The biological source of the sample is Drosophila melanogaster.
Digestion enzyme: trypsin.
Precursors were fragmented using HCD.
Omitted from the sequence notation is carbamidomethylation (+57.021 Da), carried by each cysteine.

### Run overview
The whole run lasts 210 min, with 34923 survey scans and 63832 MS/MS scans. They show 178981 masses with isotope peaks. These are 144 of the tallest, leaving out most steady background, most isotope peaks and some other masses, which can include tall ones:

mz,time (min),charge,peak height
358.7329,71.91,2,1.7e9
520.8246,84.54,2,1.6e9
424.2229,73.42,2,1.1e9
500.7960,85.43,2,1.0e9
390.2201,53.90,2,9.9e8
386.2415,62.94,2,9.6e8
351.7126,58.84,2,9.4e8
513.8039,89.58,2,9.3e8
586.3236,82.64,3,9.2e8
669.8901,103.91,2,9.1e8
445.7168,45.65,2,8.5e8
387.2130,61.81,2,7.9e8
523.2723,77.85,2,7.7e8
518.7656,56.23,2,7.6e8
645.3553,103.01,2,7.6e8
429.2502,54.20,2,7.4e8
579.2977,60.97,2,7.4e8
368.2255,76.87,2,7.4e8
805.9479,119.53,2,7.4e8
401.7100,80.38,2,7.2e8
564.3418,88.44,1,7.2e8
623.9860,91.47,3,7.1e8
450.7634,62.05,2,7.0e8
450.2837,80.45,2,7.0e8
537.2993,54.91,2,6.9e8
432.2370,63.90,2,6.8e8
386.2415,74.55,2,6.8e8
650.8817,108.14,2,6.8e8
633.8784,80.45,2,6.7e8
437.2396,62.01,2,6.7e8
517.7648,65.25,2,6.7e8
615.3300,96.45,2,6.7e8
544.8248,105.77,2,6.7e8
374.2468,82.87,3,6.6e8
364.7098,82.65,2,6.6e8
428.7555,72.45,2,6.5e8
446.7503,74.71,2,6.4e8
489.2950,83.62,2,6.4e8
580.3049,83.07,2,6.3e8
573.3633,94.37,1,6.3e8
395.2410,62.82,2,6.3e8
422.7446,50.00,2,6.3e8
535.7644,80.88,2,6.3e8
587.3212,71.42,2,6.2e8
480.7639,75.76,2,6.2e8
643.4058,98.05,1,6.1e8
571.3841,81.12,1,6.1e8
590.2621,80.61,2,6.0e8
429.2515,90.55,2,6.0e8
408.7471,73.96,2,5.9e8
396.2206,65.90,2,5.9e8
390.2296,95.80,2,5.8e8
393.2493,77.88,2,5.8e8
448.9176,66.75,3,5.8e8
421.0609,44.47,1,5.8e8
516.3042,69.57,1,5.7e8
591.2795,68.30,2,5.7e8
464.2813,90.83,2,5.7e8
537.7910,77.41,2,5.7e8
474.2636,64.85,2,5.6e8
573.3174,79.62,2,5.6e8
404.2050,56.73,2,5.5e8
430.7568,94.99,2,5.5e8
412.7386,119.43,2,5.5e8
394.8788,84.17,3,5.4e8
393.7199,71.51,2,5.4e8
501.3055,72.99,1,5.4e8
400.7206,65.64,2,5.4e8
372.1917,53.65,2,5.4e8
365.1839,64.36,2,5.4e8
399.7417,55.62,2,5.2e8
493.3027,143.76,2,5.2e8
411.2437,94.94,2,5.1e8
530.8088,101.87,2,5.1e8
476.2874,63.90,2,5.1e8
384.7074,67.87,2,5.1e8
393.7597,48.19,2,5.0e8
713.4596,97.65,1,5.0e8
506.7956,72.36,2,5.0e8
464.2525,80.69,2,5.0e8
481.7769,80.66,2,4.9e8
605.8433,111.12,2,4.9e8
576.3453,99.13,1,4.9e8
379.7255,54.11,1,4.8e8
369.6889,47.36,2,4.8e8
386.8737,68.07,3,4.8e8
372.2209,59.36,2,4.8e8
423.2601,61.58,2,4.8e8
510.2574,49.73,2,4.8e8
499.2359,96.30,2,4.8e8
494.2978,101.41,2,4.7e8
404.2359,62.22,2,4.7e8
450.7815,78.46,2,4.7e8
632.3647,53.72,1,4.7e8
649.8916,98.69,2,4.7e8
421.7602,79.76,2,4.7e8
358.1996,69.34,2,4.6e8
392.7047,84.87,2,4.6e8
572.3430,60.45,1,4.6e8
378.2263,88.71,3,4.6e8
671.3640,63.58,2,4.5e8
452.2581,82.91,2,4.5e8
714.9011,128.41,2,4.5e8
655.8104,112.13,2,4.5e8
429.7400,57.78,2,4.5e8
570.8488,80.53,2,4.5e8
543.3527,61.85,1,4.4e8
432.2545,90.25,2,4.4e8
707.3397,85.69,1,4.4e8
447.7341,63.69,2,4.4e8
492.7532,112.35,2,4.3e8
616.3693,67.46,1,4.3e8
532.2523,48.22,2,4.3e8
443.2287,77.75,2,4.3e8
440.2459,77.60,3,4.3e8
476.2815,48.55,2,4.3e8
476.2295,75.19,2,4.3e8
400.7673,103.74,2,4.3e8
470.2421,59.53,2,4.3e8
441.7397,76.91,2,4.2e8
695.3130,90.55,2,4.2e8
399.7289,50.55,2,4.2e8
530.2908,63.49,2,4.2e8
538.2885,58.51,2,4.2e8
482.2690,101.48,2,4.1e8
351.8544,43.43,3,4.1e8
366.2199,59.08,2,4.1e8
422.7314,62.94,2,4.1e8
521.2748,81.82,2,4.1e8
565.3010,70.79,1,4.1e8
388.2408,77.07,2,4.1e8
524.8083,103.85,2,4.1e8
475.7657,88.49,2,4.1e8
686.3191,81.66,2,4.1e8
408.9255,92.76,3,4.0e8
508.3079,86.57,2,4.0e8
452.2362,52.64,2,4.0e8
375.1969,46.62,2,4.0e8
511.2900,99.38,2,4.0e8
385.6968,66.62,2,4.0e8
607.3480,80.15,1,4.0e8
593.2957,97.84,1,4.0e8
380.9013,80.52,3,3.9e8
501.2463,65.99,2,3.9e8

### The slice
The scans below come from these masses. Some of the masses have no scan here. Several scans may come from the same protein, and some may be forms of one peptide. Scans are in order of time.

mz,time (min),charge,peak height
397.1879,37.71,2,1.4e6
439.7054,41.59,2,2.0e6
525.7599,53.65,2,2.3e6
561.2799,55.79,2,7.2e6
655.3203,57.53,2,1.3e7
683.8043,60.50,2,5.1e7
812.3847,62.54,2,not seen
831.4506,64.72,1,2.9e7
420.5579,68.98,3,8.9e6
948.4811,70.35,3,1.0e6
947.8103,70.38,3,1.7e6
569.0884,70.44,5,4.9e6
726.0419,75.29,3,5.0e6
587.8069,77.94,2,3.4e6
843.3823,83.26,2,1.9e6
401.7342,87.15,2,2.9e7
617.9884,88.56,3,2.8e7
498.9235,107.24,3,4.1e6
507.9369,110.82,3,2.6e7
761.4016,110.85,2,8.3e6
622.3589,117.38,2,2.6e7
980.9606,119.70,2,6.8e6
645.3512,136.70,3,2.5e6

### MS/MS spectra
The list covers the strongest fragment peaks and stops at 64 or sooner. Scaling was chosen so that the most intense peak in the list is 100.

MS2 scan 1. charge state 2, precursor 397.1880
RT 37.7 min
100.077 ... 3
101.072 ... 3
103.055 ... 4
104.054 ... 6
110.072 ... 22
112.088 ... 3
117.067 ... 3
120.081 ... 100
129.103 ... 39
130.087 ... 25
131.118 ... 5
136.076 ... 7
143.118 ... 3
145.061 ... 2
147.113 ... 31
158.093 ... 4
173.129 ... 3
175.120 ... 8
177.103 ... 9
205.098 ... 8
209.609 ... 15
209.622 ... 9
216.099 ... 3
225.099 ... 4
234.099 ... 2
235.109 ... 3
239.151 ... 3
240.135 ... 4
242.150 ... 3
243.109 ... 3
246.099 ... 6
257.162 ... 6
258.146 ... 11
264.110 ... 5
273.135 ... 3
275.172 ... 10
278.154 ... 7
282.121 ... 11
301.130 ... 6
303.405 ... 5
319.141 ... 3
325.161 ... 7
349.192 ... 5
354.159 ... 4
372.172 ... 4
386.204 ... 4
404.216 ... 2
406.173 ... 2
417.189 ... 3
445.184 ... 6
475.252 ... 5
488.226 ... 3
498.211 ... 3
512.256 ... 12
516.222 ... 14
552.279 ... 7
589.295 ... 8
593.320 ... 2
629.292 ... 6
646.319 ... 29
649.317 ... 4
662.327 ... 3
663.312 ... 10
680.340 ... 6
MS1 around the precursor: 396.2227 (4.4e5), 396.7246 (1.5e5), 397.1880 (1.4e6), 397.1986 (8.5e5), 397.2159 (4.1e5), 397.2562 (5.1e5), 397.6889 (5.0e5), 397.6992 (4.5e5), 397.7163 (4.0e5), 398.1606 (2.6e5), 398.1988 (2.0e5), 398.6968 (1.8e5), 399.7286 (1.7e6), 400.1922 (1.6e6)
Suggested sequence: GSHYAMK
Match probability: 0.99
Source protein: Electron transfer flavoprotein-ubiquinone oxidoreductase (Etf-QO, Q7JWF1)
Ions assigned: {"104.054": "immonium M", "110.072": "immonium H", "117.067": "a2", "129.103": "y1-18", "130.087": "y1-17", "136.076": "immonium Y", "145.061": "b2", "147.113": "y1", "264.110": "b3-18", "278.154": "y2", "282.121": "b3", "325.161": "y5(2+)", "349.192": "y3", "417.189": "a4", "445.184": "b4", "488.226": "a5", "498.211": "b5-18", "512.256": "y4", "516.222": "b5", "649.317": "y5"}

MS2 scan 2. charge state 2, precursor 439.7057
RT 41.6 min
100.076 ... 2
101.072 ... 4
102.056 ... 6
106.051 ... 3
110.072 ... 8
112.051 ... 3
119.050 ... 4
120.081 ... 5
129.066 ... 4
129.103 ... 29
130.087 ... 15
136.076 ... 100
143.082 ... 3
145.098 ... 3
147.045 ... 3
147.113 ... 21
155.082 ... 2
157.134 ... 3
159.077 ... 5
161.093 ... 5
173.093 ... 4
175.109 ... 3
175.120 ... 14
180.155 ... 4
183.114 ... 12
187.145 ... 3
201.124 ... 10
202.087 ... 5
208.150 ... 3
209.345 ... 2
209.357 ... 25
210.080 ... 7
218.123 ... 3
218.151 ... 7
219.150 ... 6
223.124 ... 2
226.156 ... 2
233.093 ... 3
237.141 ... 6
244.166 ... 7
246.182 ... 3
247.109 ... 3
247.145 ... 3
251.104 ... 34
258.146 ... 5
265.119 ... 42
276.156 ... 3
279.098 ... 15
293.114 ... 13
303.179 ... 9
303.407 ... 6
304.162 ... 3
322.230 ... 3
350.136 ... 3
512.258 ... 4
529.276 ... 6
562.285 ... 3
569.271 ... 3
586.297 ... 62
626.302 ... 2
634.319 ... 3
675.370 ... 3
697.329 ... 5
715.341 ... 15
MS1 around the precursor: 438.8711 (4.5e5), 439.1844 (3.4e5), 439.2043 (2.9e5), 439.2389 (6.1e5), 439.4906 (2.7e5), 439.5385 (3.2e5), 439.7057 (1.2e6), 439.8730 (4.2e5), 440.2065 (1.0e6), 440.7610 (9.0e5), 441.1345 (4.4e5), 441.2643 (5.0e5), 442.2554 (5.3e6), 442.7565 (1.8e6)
Suggested sequence: YEGPEQR
Match probability: 0.95
Source protein: Electron transfer flavoprotein-ubiquinone oxidoreductase (Etf-QO, Q7JWF1)
Ions assigned: {"101.072": "immonium Q", "102.056": "immonium E", "136.076": "immonium Y", "155.082": "int GP", "175.120": "y1", "265.119": "a2", "293.114": "b2", "303.179": "y2", "350.136": "b3", "529.276": "y4", "569.271": "y5-17", "586.297": "y5", "697.329": "y6-18", "715.341": "y6"}

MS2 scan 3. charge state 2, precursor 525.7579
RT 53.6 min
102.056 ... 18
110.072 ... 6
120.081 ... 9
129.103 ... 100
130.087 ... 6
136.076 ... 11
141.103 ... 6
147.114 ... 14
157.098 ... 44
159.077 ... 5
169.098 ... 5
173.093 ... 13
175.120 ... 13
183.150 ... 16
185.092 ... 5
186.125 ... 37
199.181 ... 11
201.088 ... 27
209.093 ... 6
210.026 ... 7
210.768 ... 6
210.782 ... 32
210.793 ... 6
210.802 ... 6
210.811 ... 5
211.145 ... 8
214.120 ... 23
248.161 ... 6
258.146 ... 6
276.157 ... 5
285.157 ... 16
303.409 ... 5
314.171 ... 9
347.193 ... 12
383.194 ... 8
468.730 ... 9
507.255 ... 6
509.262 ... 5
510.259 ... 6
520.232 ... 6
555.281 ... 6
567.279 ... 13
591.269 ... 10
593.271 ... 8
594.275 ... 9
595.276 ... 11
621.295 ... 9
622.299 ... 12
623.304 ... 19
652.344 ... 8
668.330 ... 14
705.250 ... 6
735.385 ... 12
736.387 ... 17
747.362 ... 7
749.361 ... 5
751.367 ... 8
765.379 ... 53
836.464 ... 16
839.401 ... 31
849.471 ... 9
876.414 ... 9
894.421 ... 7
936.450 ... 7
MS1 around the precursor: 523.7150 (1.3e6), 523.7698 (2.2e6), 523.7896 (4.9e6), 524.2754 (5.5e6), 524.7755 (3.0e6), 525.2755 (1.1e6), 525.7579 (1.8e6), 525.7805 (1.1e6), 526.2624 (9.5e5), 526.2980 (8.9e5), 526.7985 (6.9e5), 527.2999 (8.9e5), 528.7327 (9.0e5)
Suggested sequence: GVEPTGYAEK
Match probability: 0.90
Source protein: Electron transfer flavoprotein-ubiquinone oxidoreductase (Etf-QO, Q7JWF1)
Ions assigned: {"102.056": "immonium E", "129.103": "a2", "130.087": "y1-17", "136.076": "immonium Y", "147.114": "y1", "157.098": "b2", "258.146": "a3", "276.157": "y2", "347.193": "y3", "383.194": "b4", "510.259": "y4", "567.279": "y5", "668.330": "y6", "747.362": "y7-18", "765.379": "y7", "876.414": "y8-18", "894.421": "y8"}

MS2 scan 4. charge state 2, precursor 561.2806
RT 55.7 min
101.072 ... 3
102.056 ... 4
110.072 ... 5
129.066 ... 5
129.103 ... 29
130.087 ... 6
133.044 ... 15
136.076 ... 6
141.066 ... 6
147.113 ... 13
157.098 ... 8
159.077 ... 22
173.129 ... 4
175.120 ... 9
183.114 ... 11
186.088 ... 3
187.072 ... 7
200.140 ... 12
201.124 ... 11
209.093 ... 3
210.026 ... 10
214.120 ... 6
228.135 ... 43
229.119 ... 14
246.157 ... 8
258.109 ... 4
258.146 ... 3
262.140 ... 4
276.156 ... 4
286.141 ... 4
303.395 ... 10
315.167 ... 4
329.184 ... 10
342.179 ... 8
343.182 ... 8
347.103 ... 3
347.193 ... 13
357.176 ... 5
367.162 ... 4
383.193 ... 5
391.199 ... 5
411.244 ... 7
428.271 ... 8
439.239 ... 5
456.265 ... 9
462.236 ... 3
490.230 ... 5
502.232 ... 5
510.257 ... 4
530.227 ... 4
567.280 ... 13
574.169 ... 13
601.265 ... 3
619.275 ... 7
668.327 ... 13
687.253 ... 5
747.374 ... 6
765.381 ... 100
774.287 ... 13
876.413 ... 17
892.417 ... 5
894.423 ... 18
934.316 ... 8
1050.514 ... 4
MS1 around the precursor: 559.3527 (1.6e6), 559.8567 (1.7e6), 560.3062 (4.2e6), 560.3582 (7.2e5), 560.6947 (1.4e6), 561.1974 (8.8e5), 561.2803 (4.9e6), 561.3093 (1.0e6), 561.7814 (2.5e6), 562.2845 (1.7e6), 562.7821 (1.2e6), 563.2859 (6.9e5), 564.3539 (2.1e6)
Relative to scan 3, this peptide measures about 71.05 Da heavier. Shared peaks include scan 3's y1, y2, y3, y4, y5, y6, y7 and y8.
Suggested sequence: AGVEPTGYAEK
Match probability: 0.99
Source protein: Electron transfer flavoprotein-ubiquinone oxidoreductase (Etf-QO, Q7JWF1)
Ions assigned: {"101.072": "a2", "102.056": "immonium E", "129.066": "b2", "129.103": "y1-18", "130.087": "y1-17", "136.076": "immonium Y", "141.066": "int TG-18", "147.113": "y1", "157.098": "int GV", "159.077": "int TG", "200.140": "a3", "201.124": "int VE-28", "228.135": "b3", "229.119": "int VE", "258.146": "y2-18", "276.156": "y2", "286.141": "int GVE", "329.184": "y3-18", "347.193": "y3", "357.176": "b4", "383.193": "y7(2+)", "490.230": "int PTGYA", "510.257": "y4", "567.280": "y5", "619.275": "int PTGYAE", "668.327": "y6", "747.374": "y7-18", "765.381": "y7", "876.413": "y8-18", "894.423": "y8", "1050.514": "y10"}

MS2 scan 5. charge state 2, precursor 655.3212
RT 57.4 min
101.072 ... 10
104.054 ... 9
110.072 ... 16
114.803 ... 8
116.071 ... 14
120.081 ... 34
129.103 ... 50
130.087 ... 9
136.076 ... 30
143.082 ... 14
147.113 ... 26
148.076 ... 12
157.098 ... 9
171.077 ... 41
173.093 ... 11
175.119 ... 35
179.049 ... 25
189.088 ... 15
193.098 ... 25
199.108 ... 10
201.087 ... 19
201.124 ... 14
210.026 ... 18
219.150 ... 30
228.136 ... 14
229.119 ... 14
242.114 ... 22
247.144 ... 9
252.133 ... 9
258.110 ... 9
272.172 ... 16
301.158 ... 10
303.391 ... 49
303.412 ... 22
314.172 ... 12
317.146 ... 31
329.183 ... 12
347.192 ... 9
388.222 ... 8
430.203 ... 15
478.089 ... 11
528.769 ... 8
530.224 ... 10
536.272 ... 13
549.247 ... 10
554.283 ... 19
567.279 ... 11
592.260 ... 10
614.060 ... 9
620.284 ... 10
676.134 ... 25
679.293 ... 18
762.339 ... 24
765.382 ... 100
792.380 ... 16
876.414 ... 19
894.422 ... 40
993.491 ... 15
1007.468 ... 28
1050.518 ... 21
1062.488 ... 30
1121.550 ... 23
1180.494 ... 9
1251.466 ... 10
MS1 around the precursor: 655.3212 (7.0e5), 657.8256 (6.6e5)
Relative to scan 4, this peptide measures about 188.08 Da heavier. Shared peaks include scan 4's y1, y3, y5, y7, y8 and y10. Shifted by that mass: scan 4's b2 to 317.146 (b4 here).
Suggested sequence: STAGVEPTGYAEK
Match probability: 0.99
Source protein: Electron transfer flavoprotein-ubiquinone oxidoreductase (Etf-QO, Q7JWF1)
Ions assigned: {"129.103": "y1-18", "130.087": "y1-17", "136.076": "immonium Y", "147.113": "y1", "171.077": "b2-18", "189.088": "b2", "228.136": "int AGV", "242.114": "b3-18", "317.146": "b4", "329.183": "y3-18", "347.192": "y3", "567.279": "y5", "765.382": "y7", "876.414": "y8-18", "894.422": "y8", "993.491": "y9", "1050.518": "y10", "1121.550": "y11"}

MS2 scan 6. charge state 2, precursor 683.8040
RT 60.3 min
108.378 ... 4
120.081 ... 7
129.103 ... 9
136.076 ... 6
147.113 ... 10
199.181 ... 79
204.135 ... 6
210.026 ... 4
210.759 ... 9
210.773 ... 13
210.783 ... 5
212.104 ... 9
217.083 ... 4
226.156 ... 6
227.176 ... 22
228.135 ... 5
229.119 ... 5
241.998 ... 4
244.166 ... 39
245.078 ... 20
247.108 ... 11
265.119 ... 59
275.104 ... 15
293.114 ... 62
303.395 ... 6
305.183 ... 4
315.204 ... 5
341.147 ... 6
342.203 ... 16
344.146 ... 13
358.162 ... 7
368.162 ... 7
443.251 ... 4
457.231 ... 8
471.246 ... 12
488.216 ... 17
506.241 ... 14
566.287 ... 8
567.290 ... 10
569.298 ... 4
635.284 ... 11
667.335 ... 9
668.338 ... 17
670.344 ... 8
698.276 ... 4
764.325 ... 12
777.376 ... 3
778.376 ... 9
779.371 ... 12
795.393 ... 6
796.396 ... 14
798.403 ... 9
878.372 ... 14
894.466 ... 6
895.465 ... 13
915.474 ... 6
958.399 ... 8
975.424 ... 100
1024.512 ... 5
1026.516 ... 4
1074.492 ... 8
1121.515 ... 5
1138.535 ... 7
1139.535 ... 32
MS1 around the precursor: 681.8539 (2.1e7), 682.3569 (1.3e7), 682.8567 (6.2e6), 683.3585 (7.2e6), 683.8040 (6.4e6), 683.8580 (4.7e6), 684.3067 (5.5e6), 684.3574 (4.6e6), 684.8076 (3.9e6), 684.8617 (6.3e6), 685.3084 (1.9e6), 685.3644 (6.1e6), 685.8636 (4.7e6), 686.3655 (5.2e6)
Suggested sequence: EYVPNEEGGNMK
Match probability: 0.99
Source protein: Electron transfer flavoprotein-ubiquinone oxidoreductase (Etf-QO, Q7JWF1)
Ions assigned: {"129.103": "y1-18", "136.076": "immonium Y", "147.113": "y1", "265.119": "a2", "275.104": "b2-18", "293.114": "b2", "341.147": "int PNE", "488.216": "y9(2+)", "506.241": "y5", "635.284": "y6", "764.325": "y7", "878.372": "y8", "958.399": "y9-17", "1074.492": "y10"}

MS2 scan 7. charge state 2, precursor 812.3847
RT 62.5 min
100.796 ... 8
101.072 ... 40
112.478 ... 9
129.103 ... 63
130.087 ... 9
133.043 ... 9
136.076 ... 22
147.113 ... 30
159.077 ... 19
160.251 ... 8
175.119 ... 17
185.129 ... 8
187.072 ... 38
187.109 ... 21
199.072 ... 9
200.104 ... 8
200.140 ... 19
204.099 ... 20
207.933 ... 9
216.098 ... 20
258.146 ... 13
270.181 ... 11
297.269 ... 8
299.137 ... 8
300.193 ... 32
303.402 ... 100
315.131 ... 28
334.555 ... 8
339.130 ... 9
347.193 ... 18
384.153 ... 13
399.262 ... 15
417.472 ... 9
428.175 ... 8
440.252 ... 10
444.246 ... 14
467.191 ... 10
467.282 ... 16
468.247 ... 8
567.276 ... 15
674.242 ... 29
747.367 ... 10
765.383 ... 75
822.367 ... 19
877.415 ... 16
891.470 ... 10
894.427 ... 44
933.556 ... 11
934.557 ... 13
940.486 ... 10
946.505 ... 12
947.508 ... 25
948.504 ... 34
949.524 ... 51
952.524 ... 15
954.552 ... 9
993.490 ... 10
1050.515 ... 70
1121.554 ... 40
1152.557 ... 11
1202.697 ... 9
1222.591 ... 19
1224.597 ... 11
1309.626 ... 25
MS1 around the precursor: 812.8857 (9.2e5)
Compared with scan 5, this peptide measures about 314.13 Da heavier. Recurring here: scan 5's y1, y3, y5, y7, y8, y9, y10 and y11.
Suggested sequence: DAQSTAGVEPTGYAEK
Match probability: 0.99
Source protein: Electron transfer flavoprotein-ubiquinone oxidoreductase (Etf-QO, Q7JWF1)
Ions assigned: {"101.072": "immonium Q", "129.103": "y1-18", "130.087": "y1-17", "136.076": "immonium Y", "147.113": "y1", "159.077": "a2", "187.072": "b2", "258.146": "y2-18", "315.131": "b3", "347.193": "y3", "384.153": "b4-18", "567.276": "y5", "747.367": "y7-18", "765.383": "y7", "894.427": "y8", "993.490": "y9", "1050.515": "y10", "1121.554": "y11", "1222.591": "y12", "1309.626": "y13"}

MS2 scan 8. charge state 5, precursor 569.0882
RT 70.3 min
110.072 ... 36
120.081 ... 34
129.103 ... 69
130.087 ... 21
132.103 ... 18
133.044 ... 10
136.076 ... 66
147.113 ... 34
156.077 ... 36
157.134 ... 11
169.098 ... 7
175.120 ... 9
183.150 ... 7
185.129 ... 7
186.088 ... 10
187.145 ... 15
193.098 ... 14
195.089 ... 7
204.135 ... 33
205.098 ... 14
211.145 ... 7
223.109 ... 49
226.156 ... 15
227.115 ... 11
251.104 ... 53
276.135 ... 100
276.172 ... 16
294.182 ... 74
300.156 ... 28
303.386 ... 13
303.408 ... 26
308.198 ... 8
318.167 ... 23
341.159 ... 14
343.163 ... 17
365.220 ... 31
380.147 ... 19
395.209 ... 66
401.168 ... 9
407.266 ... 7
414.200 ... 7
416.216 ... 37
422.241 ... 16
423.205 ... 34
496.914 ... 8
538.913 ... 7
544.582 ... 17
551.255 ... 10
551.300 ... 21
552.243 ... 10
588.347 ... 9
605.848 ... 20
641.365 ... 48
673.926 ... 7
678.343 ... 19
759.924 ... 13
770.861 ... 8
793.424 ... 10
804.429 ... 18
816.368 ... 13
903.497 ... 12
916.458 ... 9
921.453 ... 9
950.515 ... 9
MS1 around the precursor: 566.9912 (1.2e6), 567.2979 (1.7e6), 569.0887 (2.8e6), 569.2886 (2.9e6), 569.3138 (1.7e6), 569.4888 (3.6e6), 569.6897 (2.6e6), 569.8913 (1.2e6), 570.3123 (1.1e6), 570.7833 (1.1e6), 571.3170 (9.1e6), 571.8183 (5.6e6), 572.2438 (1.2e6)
Suggested sequence: HGPQDHESLKPASSCPPIVYPKPDGK
Match probability: 0.90
Source protein: Electron transfer flavoprotein-ubiquinone oxidoreductase (Etf-QO, Q7JWF1)
Ions assigned: {"110.072": "immonium H", "129.103": "y1-18", "130.087": "y1-17", "133.044": "immonium C(cam)", "136.076": "immonium Y", "147.113": "y1", "195.089": "b2", "204.135": "y2", "308.198": "int PPI", "343.163": "int PASS", "401.168": "b7(2+)", "407.266": "int PPIV", "416.216": "y4", "544.582": "b15(3+)", "605.848": "y11(2+)", "641.365": "y6", "804.429": "y7", "816.368": "b15(2+)", "903.497": "y8"}

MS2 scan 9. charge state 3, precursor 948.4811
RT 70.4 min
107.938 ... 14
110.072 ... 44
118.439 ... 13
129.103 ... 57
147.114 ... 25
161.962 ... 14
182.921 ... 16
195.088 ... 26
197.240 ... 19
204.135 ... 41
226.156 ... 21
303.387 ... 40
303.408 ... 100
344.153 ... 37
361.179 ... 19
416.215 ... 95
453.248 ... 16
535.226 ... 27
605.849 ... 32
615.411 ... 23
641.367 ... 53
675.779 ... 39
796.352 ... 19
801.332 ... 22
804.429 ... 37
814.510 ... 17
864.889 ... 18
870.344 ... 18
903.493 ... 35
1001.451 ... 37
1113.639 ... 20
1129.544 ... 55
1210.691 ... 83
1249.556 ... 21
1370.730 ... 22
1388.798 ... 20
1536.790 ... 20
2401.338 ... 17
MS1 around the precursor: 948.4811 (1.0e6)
Suggested sequence: HGPQDHESLKPASSCPPIVYPKPDGK via the M+2 peak
Match probability: 0.99
Source protein: Electron transfer flavoprotein-ubiquinone oxidoreductase (Etf-QO, Q7JWF1)
Ions assigned: {"110.072": "immonium H", "129.103": "y1-18", "147.114": "y1", "195.088": "b2", "204.135": "y2", "226.156": "int KP", "416.215": "y4", "535.226": "b5", "605.849": "y11(2+)", "641.367": "y6", "801.332": "b7", "804.429": "y7", "864.889": "b16(2+)", "870.344": "b8-18", "903.493": "y8", "1001.451": "b9", "1113.639": "y10", "1129.544": "b10", "1210.691": "y11", "1370.730": "y12"}

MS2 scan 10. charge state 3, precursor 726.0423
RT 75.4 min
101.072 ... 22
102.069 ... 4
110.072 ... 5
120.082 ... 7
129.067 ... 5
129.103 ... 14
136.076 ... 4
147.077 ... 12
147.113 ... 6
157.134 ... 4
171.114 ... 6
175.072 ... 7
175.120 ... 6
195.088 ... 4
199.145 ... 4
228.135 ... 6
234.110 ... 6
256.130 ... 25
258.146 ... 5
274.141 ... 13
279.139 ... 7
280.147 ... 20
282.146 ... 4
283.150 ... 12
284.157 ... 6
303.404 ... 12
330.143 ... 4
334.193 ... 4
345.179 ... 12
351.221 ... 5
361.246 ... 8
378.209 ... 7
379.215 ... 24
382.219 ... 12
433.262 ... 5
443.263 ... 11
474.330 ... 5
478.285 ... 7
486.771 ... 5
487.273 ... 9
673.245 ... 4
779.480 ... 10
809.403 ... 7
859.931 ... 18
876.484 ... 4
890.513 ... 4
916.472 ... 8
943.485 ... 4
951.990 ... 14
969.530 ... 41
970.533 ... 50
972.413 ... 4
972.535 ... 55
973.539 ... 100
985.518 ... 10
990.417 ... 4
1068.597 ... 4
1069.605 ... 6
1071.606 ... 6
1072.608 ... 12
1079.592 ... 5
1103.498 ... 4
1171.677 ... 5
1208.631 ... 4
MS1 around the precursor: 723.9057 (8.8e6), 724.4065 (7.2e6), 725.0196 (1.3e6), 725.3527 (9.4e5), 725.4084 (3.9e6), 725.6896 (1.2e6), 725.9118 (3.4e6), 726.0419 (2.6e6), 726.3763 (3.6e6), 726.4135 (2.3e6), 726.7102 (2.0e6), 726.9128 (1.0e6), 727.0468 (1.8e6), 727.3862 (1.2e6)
Suggested sequence: SSVALTGTNHEGDQPAHLTLK
Match probability: 0.99
Source protein: Electron transfer flavoprotein-ubiquinone oxidoreductase (Etf-QO, Q7JWF1)
Ions assigned: {"101.072": "immonium Q", "110.072": "immonium H", "129.103": "y1-18", "147.077": "a2", "147.113": "y1", "175.072": "b2", "256.130": "b3-18", "258.146": "int SVA", "274.141": "b3", "345.179": "b4", "361.246": "y3", "474.330": "y4", "779.480": "y7", "809.403": "y15(2+)", "859.931": "y16(2+)", "890.513": "y8-17", "916.472": "y17(2+)", "943.485": "y18-17(2+)", "951.990": "y18(2+)", "1079.592": "y10", "1208.631": "y11"}

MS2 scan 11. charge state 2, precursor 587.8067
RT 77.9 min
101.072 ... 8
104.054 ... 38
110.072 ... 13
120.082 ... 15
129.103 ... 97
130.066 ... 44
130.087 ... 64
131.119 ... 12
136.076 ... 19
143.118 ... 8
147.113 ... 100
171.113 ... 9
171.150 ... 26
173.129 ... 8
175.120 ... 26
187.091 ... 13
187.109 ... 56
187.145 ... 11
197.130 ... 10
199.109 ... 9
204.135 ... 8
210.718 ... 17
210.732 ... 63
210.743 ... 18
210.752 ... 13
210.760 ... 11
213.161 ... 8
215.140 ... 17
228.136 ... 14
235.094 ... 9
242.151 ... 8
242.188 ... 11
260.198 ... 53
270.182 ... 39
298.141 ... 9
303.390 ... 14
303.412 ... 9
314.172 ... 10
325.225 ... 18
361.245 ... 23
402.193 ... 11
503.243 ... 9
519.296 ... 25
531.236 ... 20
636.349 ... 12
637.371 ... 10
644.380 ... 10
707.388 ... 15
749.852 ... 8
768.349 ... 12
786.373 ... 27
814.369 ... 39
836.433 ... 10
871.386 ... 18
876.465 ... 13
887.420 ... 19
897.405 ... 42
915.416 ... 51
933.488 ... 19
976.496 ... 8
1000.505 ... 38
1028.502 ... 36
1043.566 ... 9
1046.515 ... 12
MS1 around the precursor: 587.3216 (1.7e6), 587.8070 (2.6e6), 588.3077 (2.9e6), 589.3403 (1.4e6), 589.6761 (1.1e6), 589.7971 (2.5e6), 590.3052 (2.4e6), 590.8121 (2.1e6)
Suggested sequence: MGGREPWTLK
Match probability: 0.99
Source protein: Electron transfer flavoprotein-ubiquinone oxidoreductase (Etf-QO, Q7JWF1)
Ions assigned: {"104.054": "immonium M", "129.103": "y1-18", "130.087": "y1-17", "147.113": "y1", "242.188": "y2-18", "260.198": "y2", "361.245": "y3", "402.193": "b4", "503.243": "a5", "531.236": "b5", "644.380": "y5", "786.373": "a7", "814.369": "b7", "887.420": "a8", "897.405": "b8-18", "915.416": "b8", "1000.505": "a9", "1028.502": "b9", "1043.566": "y9"}

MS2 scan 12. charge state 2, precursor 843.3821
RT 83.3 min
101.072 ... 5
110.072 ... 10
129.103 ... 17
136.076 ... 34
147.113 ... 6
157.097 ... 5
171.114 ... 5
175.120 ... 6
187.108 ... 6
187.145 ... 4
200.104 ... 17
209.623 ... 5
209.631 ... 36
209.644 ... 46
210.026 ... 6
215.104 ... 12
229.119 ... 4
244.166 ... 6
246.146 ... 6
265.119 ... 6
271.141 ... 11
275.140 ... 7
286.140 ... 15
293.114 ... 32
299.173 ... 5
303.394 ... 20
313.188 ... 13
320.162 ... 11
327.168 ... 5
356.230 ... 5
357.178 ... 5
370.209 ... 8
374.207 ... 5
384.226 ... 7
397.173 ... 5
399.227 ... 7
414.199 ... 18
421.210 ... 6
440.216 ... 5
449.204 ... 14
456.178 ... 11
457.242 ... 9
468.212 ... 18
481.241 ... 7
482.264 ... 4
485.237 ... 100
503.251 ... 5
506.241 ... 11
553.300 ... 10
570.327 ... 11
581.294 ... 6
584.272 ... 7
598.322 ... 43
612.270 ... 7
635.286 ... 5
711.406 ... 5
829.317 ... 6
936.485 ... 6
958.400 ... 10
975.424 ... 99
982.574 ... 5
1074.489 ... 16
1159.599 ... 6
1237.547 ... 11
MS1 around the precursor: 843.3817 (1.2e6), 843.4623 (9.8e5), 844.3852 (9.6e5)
Relative to scan 6, this peptide measures about 319.16 Da heavier. The peaks in common include that scan's y1, y5, y6 and y10. Shifted by that mass: that scan's b2 to 612.270 (b5 here).
Suggested sequence: GVYEYVPNEEGGNMK
Match probability: 0.99
Source protein: Electron transfer flavoprotein-ubiquinone oxidoreductase (Etf-QO, Q7JWF1)
Ions assigned: {"129.103": "a2", "136.076": "immonium Y", "147.113": "y1", "157.097": "b2", "320.162": "b3", "421.210": "a4", "440.216": "int VPNE", "449.204": "b4", "456.178": "int YEY", "506.241": "y5", "584.272": "a5", "612.270": "b5", "635.286": "y6", "958.400": "y9-17", "975.424": "y9", "1074.489": "y10", "1237.547": "b11"}

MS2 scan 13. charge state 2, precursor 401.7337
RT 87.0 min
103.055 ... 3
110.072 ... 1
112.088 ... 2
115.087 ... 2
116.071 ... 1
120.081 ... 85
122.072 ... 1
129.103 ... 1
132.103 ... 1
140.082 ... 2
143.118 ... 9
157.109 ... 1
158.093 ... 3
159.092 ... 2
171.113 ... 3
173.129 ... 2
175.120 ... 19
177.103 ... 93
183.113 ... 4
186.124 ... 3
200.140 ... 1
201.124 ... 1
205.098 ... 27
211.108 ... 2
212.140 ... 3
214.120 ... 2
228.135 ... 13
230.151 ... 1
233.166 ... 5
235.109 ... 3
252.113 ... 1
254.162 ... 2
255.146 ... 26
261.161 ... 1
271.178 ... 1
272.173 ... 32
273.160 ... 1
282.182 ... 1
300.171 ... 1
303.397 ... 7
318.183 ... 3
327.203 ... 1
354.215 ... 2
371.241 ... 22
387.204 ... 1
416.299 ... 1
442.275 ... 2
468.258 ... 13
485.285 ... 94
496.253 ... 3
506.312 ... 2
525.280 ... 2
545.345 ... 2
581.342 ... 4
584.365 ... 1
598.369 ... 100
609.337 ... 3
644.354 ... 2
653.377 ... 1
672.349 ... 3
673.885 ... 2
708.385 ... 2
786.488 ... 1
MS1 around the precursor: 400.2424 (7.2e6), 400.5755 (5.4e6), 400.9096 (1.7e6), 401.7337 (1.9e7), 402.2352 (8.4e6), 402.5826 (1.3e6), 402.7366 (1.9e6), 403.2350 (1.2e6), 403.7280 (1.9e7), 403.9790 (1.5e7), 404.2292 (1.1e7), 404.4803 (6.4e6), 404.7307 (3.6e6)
Suggested sequence: GFLNVPR
Match probability: 0.99
Source protein: Electron transfer flavoprotein-ubiquinone oxidoreductase (Etf-QO, Q7JWF1)
Ions assigned: {"112.088": "immonium R-17", "120.081": "immonium F", "157.109": "y1-18", "158.093": "y1-17", "175.120": "y1", "177.103": "a2", "186.124": "int NV-28", "200.140": "int LN-28", "205.098": "b2", "214.120": "int NV", "228.135": "int LN", "233.166": "int FL-28", "254.162": "y2-18", "255.146": "y2-17", "261.161": "int FL", "272.173": "y2", "300.171": "b3-18", "318.183": "b3", "327.203": "int LNV", "354.215": "y3-17", "371.241": "y3", "468.258": "y4-17", "485.285": "y4", "581.342": "y5-17", "598.369": "y5"}

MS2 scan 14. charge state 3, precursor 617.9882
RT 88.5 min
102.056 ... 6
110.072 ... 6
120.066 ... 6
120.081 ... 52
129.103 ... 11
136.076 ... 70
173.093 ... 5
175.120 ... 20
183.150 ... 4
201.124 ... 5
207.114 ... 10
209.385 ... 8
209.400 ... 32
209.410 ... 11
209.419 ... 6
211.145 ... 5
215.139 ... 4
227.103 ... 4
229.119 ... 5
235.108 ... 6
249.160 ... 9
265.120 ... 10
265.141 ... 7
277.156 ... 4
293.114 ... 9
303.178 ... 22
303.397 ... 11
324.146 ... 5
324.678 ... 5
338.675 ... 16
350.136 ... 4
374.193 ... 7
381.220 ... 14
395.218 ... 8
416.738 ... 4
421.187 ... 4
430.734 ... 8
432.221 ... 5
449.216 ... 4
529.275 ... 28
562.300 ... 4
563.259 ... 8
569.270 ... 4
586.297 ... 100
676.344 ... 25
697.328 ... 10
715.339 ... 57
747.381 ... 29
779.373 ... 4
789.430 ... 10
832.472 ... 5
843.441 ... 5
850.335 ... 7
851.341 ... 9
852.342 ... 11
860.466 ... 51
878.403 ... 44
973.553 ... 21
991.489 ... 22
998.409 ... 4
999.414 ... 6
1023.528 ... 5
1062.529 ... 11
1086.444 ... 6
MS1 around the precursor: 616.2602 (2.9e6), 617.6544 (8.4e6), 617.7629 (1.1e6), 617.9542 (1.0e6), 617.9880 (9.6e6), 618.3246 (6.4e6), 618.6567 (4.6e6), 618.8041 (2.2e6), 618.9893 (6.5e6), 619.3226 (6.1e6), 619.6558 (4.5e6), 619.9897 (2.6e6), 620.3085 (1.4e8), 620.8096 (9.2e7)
Suggested sequence: IPVDHNLALYEGPEQR via the M+1 peak
Match probability: 0.99
Source protein: Electron transfer flavoprotein-ubiquinone oxidoreductase (Etf-QO, Q7JWF1)
Ions assigned: {"102.056": "immonium E", "110.072": "immonium H", "136.076": "immonium Y", "175.120": "y1", "183.150": "a2", "211.145": "b2", "227.103": "int PE", "249.160": "int LY-28", "265.120": "int YE-28", "265.141": "y4(2+)", "277.156": "int LY", "293.114": "int YE", "303.178": "y2", "338.675": "b6(2+)", "350.136": "int YEG", "395.218": "b7(2+)", "430.734": "b8(2+)", "432.221": "y3", "449.216": "int PVDH", "529.275": "y4", "562.300": "b5", "563.259": "int PVDHN", "569.270": "y5-17", "586.297": "y5", "676.344": "b6", "697.328": "y6-18", "715.339": "y6", "789.430": "b7", "832.472": "a8", "843.441": "b8-17", "860.466": "b8", "878.403": "y7", "973.553": "b9", "991.489": "y8", "1062.529": "y9"}

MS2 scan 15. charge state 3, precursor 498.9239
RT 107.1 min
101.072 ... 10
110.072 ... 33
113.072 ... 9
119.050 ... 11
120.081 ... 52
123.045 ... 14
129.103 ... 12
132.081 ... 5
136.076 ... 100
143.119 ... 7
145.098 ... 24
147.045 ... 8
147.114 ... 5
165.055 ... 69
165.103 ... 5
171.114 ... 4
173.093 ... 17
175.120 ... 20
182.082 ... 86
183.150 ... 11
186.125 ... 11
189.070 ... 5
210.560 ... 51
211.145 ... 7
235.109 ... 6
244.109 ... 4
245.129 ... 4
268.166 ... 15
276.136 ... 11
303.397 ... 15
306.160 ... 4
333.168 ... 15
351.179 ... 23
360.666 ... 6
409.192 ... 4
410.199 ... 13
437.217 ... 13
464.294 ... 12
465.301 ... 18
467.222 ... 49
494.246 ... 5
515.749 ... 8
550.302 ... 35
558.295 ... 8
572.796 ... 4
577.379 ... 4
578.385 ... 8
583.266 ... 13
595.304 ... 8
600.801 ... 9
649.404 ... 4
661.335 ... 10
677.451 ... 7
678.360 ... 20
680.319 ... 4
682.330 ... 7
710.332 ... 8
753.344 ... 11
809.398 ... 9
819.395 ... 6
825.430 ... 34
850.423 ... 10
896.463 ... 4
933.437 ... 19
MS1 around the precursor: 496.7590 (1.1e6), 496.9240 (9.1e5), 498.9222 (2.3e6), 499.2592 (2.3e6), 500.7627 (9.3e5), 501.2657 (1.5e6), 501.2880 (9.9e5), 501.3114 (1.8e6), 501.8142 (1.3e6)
Suggested sequence: NVHPSFHNPLGLY
Match probability: 0.99
Source protein: Electron transfer flavoprotein-ubiquinone oxidoreductase (Etf-QO, Q7JWF1)
Ions assigned: {"110.072": "immonium H", "120.081": "immonium F", "136.076": "immonium Y", "143.119": "int LG-28", "171.114": "int LG", "182.082": "y1", "183.150": "int PL-28", "186.125": "a2", "211.145": "int PL", "235.109": "int SF", "268.166": "int PLG", "333.168": "b3-18", "351.179": "b3", "410.199": "b7(2+)", "467.222": "b8(2+)", "515.749": "b9(2+)", "572.796": "y10(2+)", "583.266": "int PSFHN", "600.801": "b11(2+)", "680.319": "int PSFHNP", "682.330": "b6", "819.395": "b7", "933.437": "b8"}

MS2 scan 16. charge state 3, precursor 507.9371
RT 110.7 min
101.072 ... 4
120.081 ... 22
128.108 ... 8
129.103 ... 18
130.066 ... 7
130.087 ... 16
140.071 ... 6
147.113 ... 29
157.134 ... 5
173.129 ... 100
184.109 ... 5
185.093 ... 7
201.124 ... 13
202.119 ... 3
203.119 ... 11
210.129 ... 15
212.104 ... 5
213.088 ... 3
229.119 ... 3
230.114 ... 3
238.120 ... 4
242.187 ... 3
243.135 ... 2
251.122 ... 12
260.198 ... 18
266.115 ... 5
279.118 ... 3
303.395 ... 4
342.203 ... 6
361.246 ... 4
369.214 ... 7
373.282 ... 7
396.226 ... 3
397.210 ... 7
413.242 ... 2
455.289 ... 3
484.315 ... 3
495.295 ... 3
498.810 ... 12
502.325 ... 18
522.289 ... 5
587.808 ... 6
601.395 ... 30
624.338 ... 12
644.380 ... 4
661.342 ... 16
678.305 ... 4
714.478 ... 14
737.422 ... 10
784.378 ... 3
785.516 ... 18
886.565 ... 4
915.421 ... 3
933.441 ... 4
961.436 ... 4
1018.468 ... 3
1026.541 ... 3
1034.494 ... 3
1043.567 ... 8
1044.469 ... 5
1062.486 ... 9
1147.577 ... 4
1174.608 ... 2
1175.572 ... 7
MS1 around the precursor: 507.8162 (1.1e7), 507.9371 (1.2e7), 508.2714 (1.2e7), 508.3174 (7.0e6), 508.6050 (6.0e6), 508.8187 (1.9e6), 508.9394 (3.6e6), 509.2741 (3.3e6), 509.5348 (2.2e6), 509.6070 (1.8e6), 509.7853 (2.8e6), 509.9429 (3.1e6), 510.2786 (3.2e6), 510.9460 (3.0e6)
Compared with scan 11, the neutral mass is about 347.19 Da heavier. Recurring here: that scan's y1, y2, y3, y5 and y9.
Suggested sequence: SIFMGGREPWTLK
Match probability: 0.99
Source protein: Electron transfer flavoprotein-ubiquinone oxidoreductase (Etf-QO, Q7JWF1)
Ions assigned: {"120.081": "immonium F", "129.103": "y1-18", "130.087": "y1-17", "147.113": "y1", "173.129": "a2", "201.124": "b2", "242.187": "y2-18", "251.122": "int FM-28", "260.198": "y2", "279.118": "int FM", "361.246": "y3", "522.289": "y9(2+)", "587.808": "y10(2+)", "644.380": "y5", "661.342": "y11(2+)", "1026.541": "y9-17", "1043.567": "y9", "1174.608": "y10"}

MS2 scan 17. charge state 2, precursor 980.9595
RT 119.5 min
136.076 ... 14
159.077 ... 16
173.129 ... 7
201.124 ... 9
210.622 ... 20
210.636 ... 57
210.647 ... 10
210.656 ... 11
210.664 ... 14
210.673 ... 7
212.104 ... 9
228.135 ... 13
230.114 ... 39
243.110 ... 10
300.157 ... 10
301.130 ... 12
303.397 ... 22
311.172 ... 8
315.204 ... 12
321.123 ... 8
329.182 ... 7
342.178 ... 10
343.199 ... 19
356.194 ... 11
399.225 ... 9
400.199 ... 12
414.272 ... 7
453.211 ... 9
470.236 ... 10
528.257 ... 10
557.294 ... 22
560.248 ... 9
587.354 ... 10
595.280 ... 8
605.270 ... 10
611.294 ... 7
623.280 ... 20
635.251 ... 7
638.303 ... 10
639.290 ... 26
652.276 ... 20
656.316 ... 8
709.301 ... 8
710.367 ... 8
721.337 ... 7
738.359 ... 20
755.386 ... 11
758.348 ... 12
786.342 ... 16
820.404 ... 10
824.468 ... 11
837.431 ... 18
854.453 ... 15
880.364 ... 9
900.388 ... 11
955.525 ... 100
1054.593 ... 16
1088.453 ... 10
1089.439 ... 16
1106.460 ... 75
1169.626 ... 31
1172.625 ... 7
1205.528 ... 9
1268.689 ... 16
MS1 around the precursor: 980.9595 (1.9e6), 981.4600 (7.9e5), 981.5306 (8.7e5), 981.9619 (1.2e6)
Suggested sequence: QNINWVVPEGGGGPAYNGM via the M+1 peak
Match probability: 0.95
Source protein: Electron transfer flavoprotein-ubiquinone oxidoreductase (Etf-QO, Q7JWF1)
Ions assigned: {"136.076": "immonium Y", "212.104": "int GGP", "243.110": "b2", "321.123": "y3", "342.178": "int NIN", "356.194": "b3", "400.199": "int NWV", "453.211": "b4-17", "470.236": "b4", "528.257": "int NINW", "635.251": "y6-17", "638.303": "b5-18", "639.290": "b5-17", "652.276": "y6", "656.316": "b5", "709.301": "y7", "738.359": "b6-17", "755.386": "b6", "837.431": "b7-17", "854.453": "b7", "880.364": "y10", "1088.453": "y12-18", "1089.439": "y12-17", "1106.460": "y12", "1205.528": "y13"}

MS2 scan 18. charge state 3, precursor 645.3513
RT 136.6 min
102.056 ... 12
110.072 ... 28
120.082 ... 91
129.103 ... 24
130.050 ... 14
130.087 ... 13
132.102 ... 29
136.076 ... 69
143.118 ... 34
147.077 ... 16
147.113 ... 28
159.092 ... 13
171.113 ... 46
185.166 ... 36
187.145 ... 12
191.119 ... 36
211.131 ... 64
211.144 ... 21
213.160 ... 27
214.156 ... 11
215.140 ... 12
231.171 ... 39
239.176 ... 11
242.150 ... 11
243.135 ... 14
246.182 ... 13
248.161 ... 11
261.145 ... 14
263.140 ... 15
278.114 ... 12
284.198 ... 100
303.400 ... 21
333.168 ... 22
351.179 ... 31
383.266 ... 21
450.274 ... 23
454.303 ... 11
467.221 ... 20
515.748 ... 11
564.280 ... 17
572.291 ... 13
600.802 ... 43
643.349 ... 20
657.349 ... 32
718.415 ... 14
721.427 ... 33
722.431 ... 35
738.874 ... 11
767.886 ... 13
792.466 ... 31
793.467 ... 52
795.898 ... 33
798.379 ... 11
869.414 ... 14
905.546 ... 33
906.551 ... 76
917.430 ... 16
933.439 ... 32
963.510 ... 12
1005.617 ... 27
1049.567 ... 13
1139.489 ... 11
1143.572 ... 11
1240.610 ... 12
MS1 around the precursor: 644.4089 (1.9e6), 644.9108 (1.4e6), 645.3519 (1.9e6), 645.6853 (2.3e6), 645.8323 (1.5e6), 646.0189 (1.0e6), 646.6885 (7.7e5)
Compared with scan 15, the neutral mass is about 439.28 Da heavier. Shared peaks include scan 15's b3, b8, b8(2+), b9(2+) and b11(2+).
Suggested sequence: NVHPSFHNPLGLYGGLVL
Match probability: 0.99
Source protein: Electron transfer flavoprotein-ubiquinone oxidoreductase (Etf-QO, Q7JWF1)
Ions assigned: {"110.072": "immonium H", "120.082": "immonium F", "132.102": "y1", "136.076": "immonium Y", "213.160": "y2-18", "231.171": "y2", "278.114": "int YGG", "284.198": "int LGL", "333.168": "b3-18", "351.179": "b3", "383.266": "y4-18", "467.221": "b8(2+)", "515.748": "b9(2+)", "572.291": "b10(2+)", "600.802": "b11(2+)", "657.349": "b12(2+)", "738.874": "b13(2+)", "795.898": "b15(2+)", "933.439": "b8", "1143.572": "b10"}

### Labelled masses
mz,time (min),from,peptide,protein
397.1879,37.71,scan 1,GSHYAMK,Etf-QO
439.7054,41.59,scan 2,YEGPEQR,Etf-QO
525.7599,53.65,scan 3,GVEPTGYAEK,Etf-QO
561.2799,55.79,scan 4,AGVEPTGYAEK,Etf-QO
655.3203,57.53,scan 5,STAGVEPTGYAEK,Etf-QO
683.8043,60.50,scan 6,EYVPNEEGGNMK,Etf-QO
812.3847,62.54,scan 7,DAQSTAGVEPTGYAEK,Etf-QO
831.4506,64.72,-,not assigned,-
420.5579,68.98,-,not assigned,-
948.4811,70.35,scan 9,HGPQDHESLKPASSCPPIVYPKPDGK via the M+2 peak,Etf-QO
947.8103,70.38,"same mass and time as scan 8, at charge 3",HGPQDHESLKPASSCPPIVYPKPDGK,Etf-QO
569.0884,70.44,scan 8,HGPQDHESLKPASSCPPIVYPKPDGK,Etf-QO
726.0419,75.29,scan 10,SSVALTGTNHEGDQPAHLTLK,Etf-QO
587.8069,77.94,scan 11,MGGREPWTLK,Etf-QO
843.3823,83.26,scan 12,GVYEYVPNEEGGNMK,Etf-QO
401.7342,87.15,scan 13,GFLNVPR,Etf-QO
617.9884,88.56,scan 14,IPVDHNLALYEGPEQR via the M+1 peak,Etf-QO
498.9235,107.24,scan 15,NVHPSFHNPLGLY,Etf-QO
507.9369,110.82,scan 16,SIFMGGREPWTLK,Etf-QO
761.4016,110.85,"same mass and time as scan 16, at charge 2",SIFMGGREPWTLK,Etf-QO
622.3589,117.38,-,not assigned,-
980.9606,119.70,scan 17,QNINWVVPEGGGGPAYNGM via the M+1 peak,Etf-QO
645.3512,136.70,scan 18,NVHPSFHNPLGLYGGLVL,Etf-QO

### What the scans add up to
- Scans 1, 2, 3, 4, 5, 6, 7, 8, 9, 10, 11, 12, 13, 14, 15, 16, 17 and 18: 17 peptides of Electron transfer flavoprotein-ubiquinone oxidoreductase (Etf-QO, Q7JWF1). These scans cover residues 380-386, 389-395, 411-426, 441-458, 462-500, 507-527, 531-546, 551-565 and 586-604 of its 604 residues.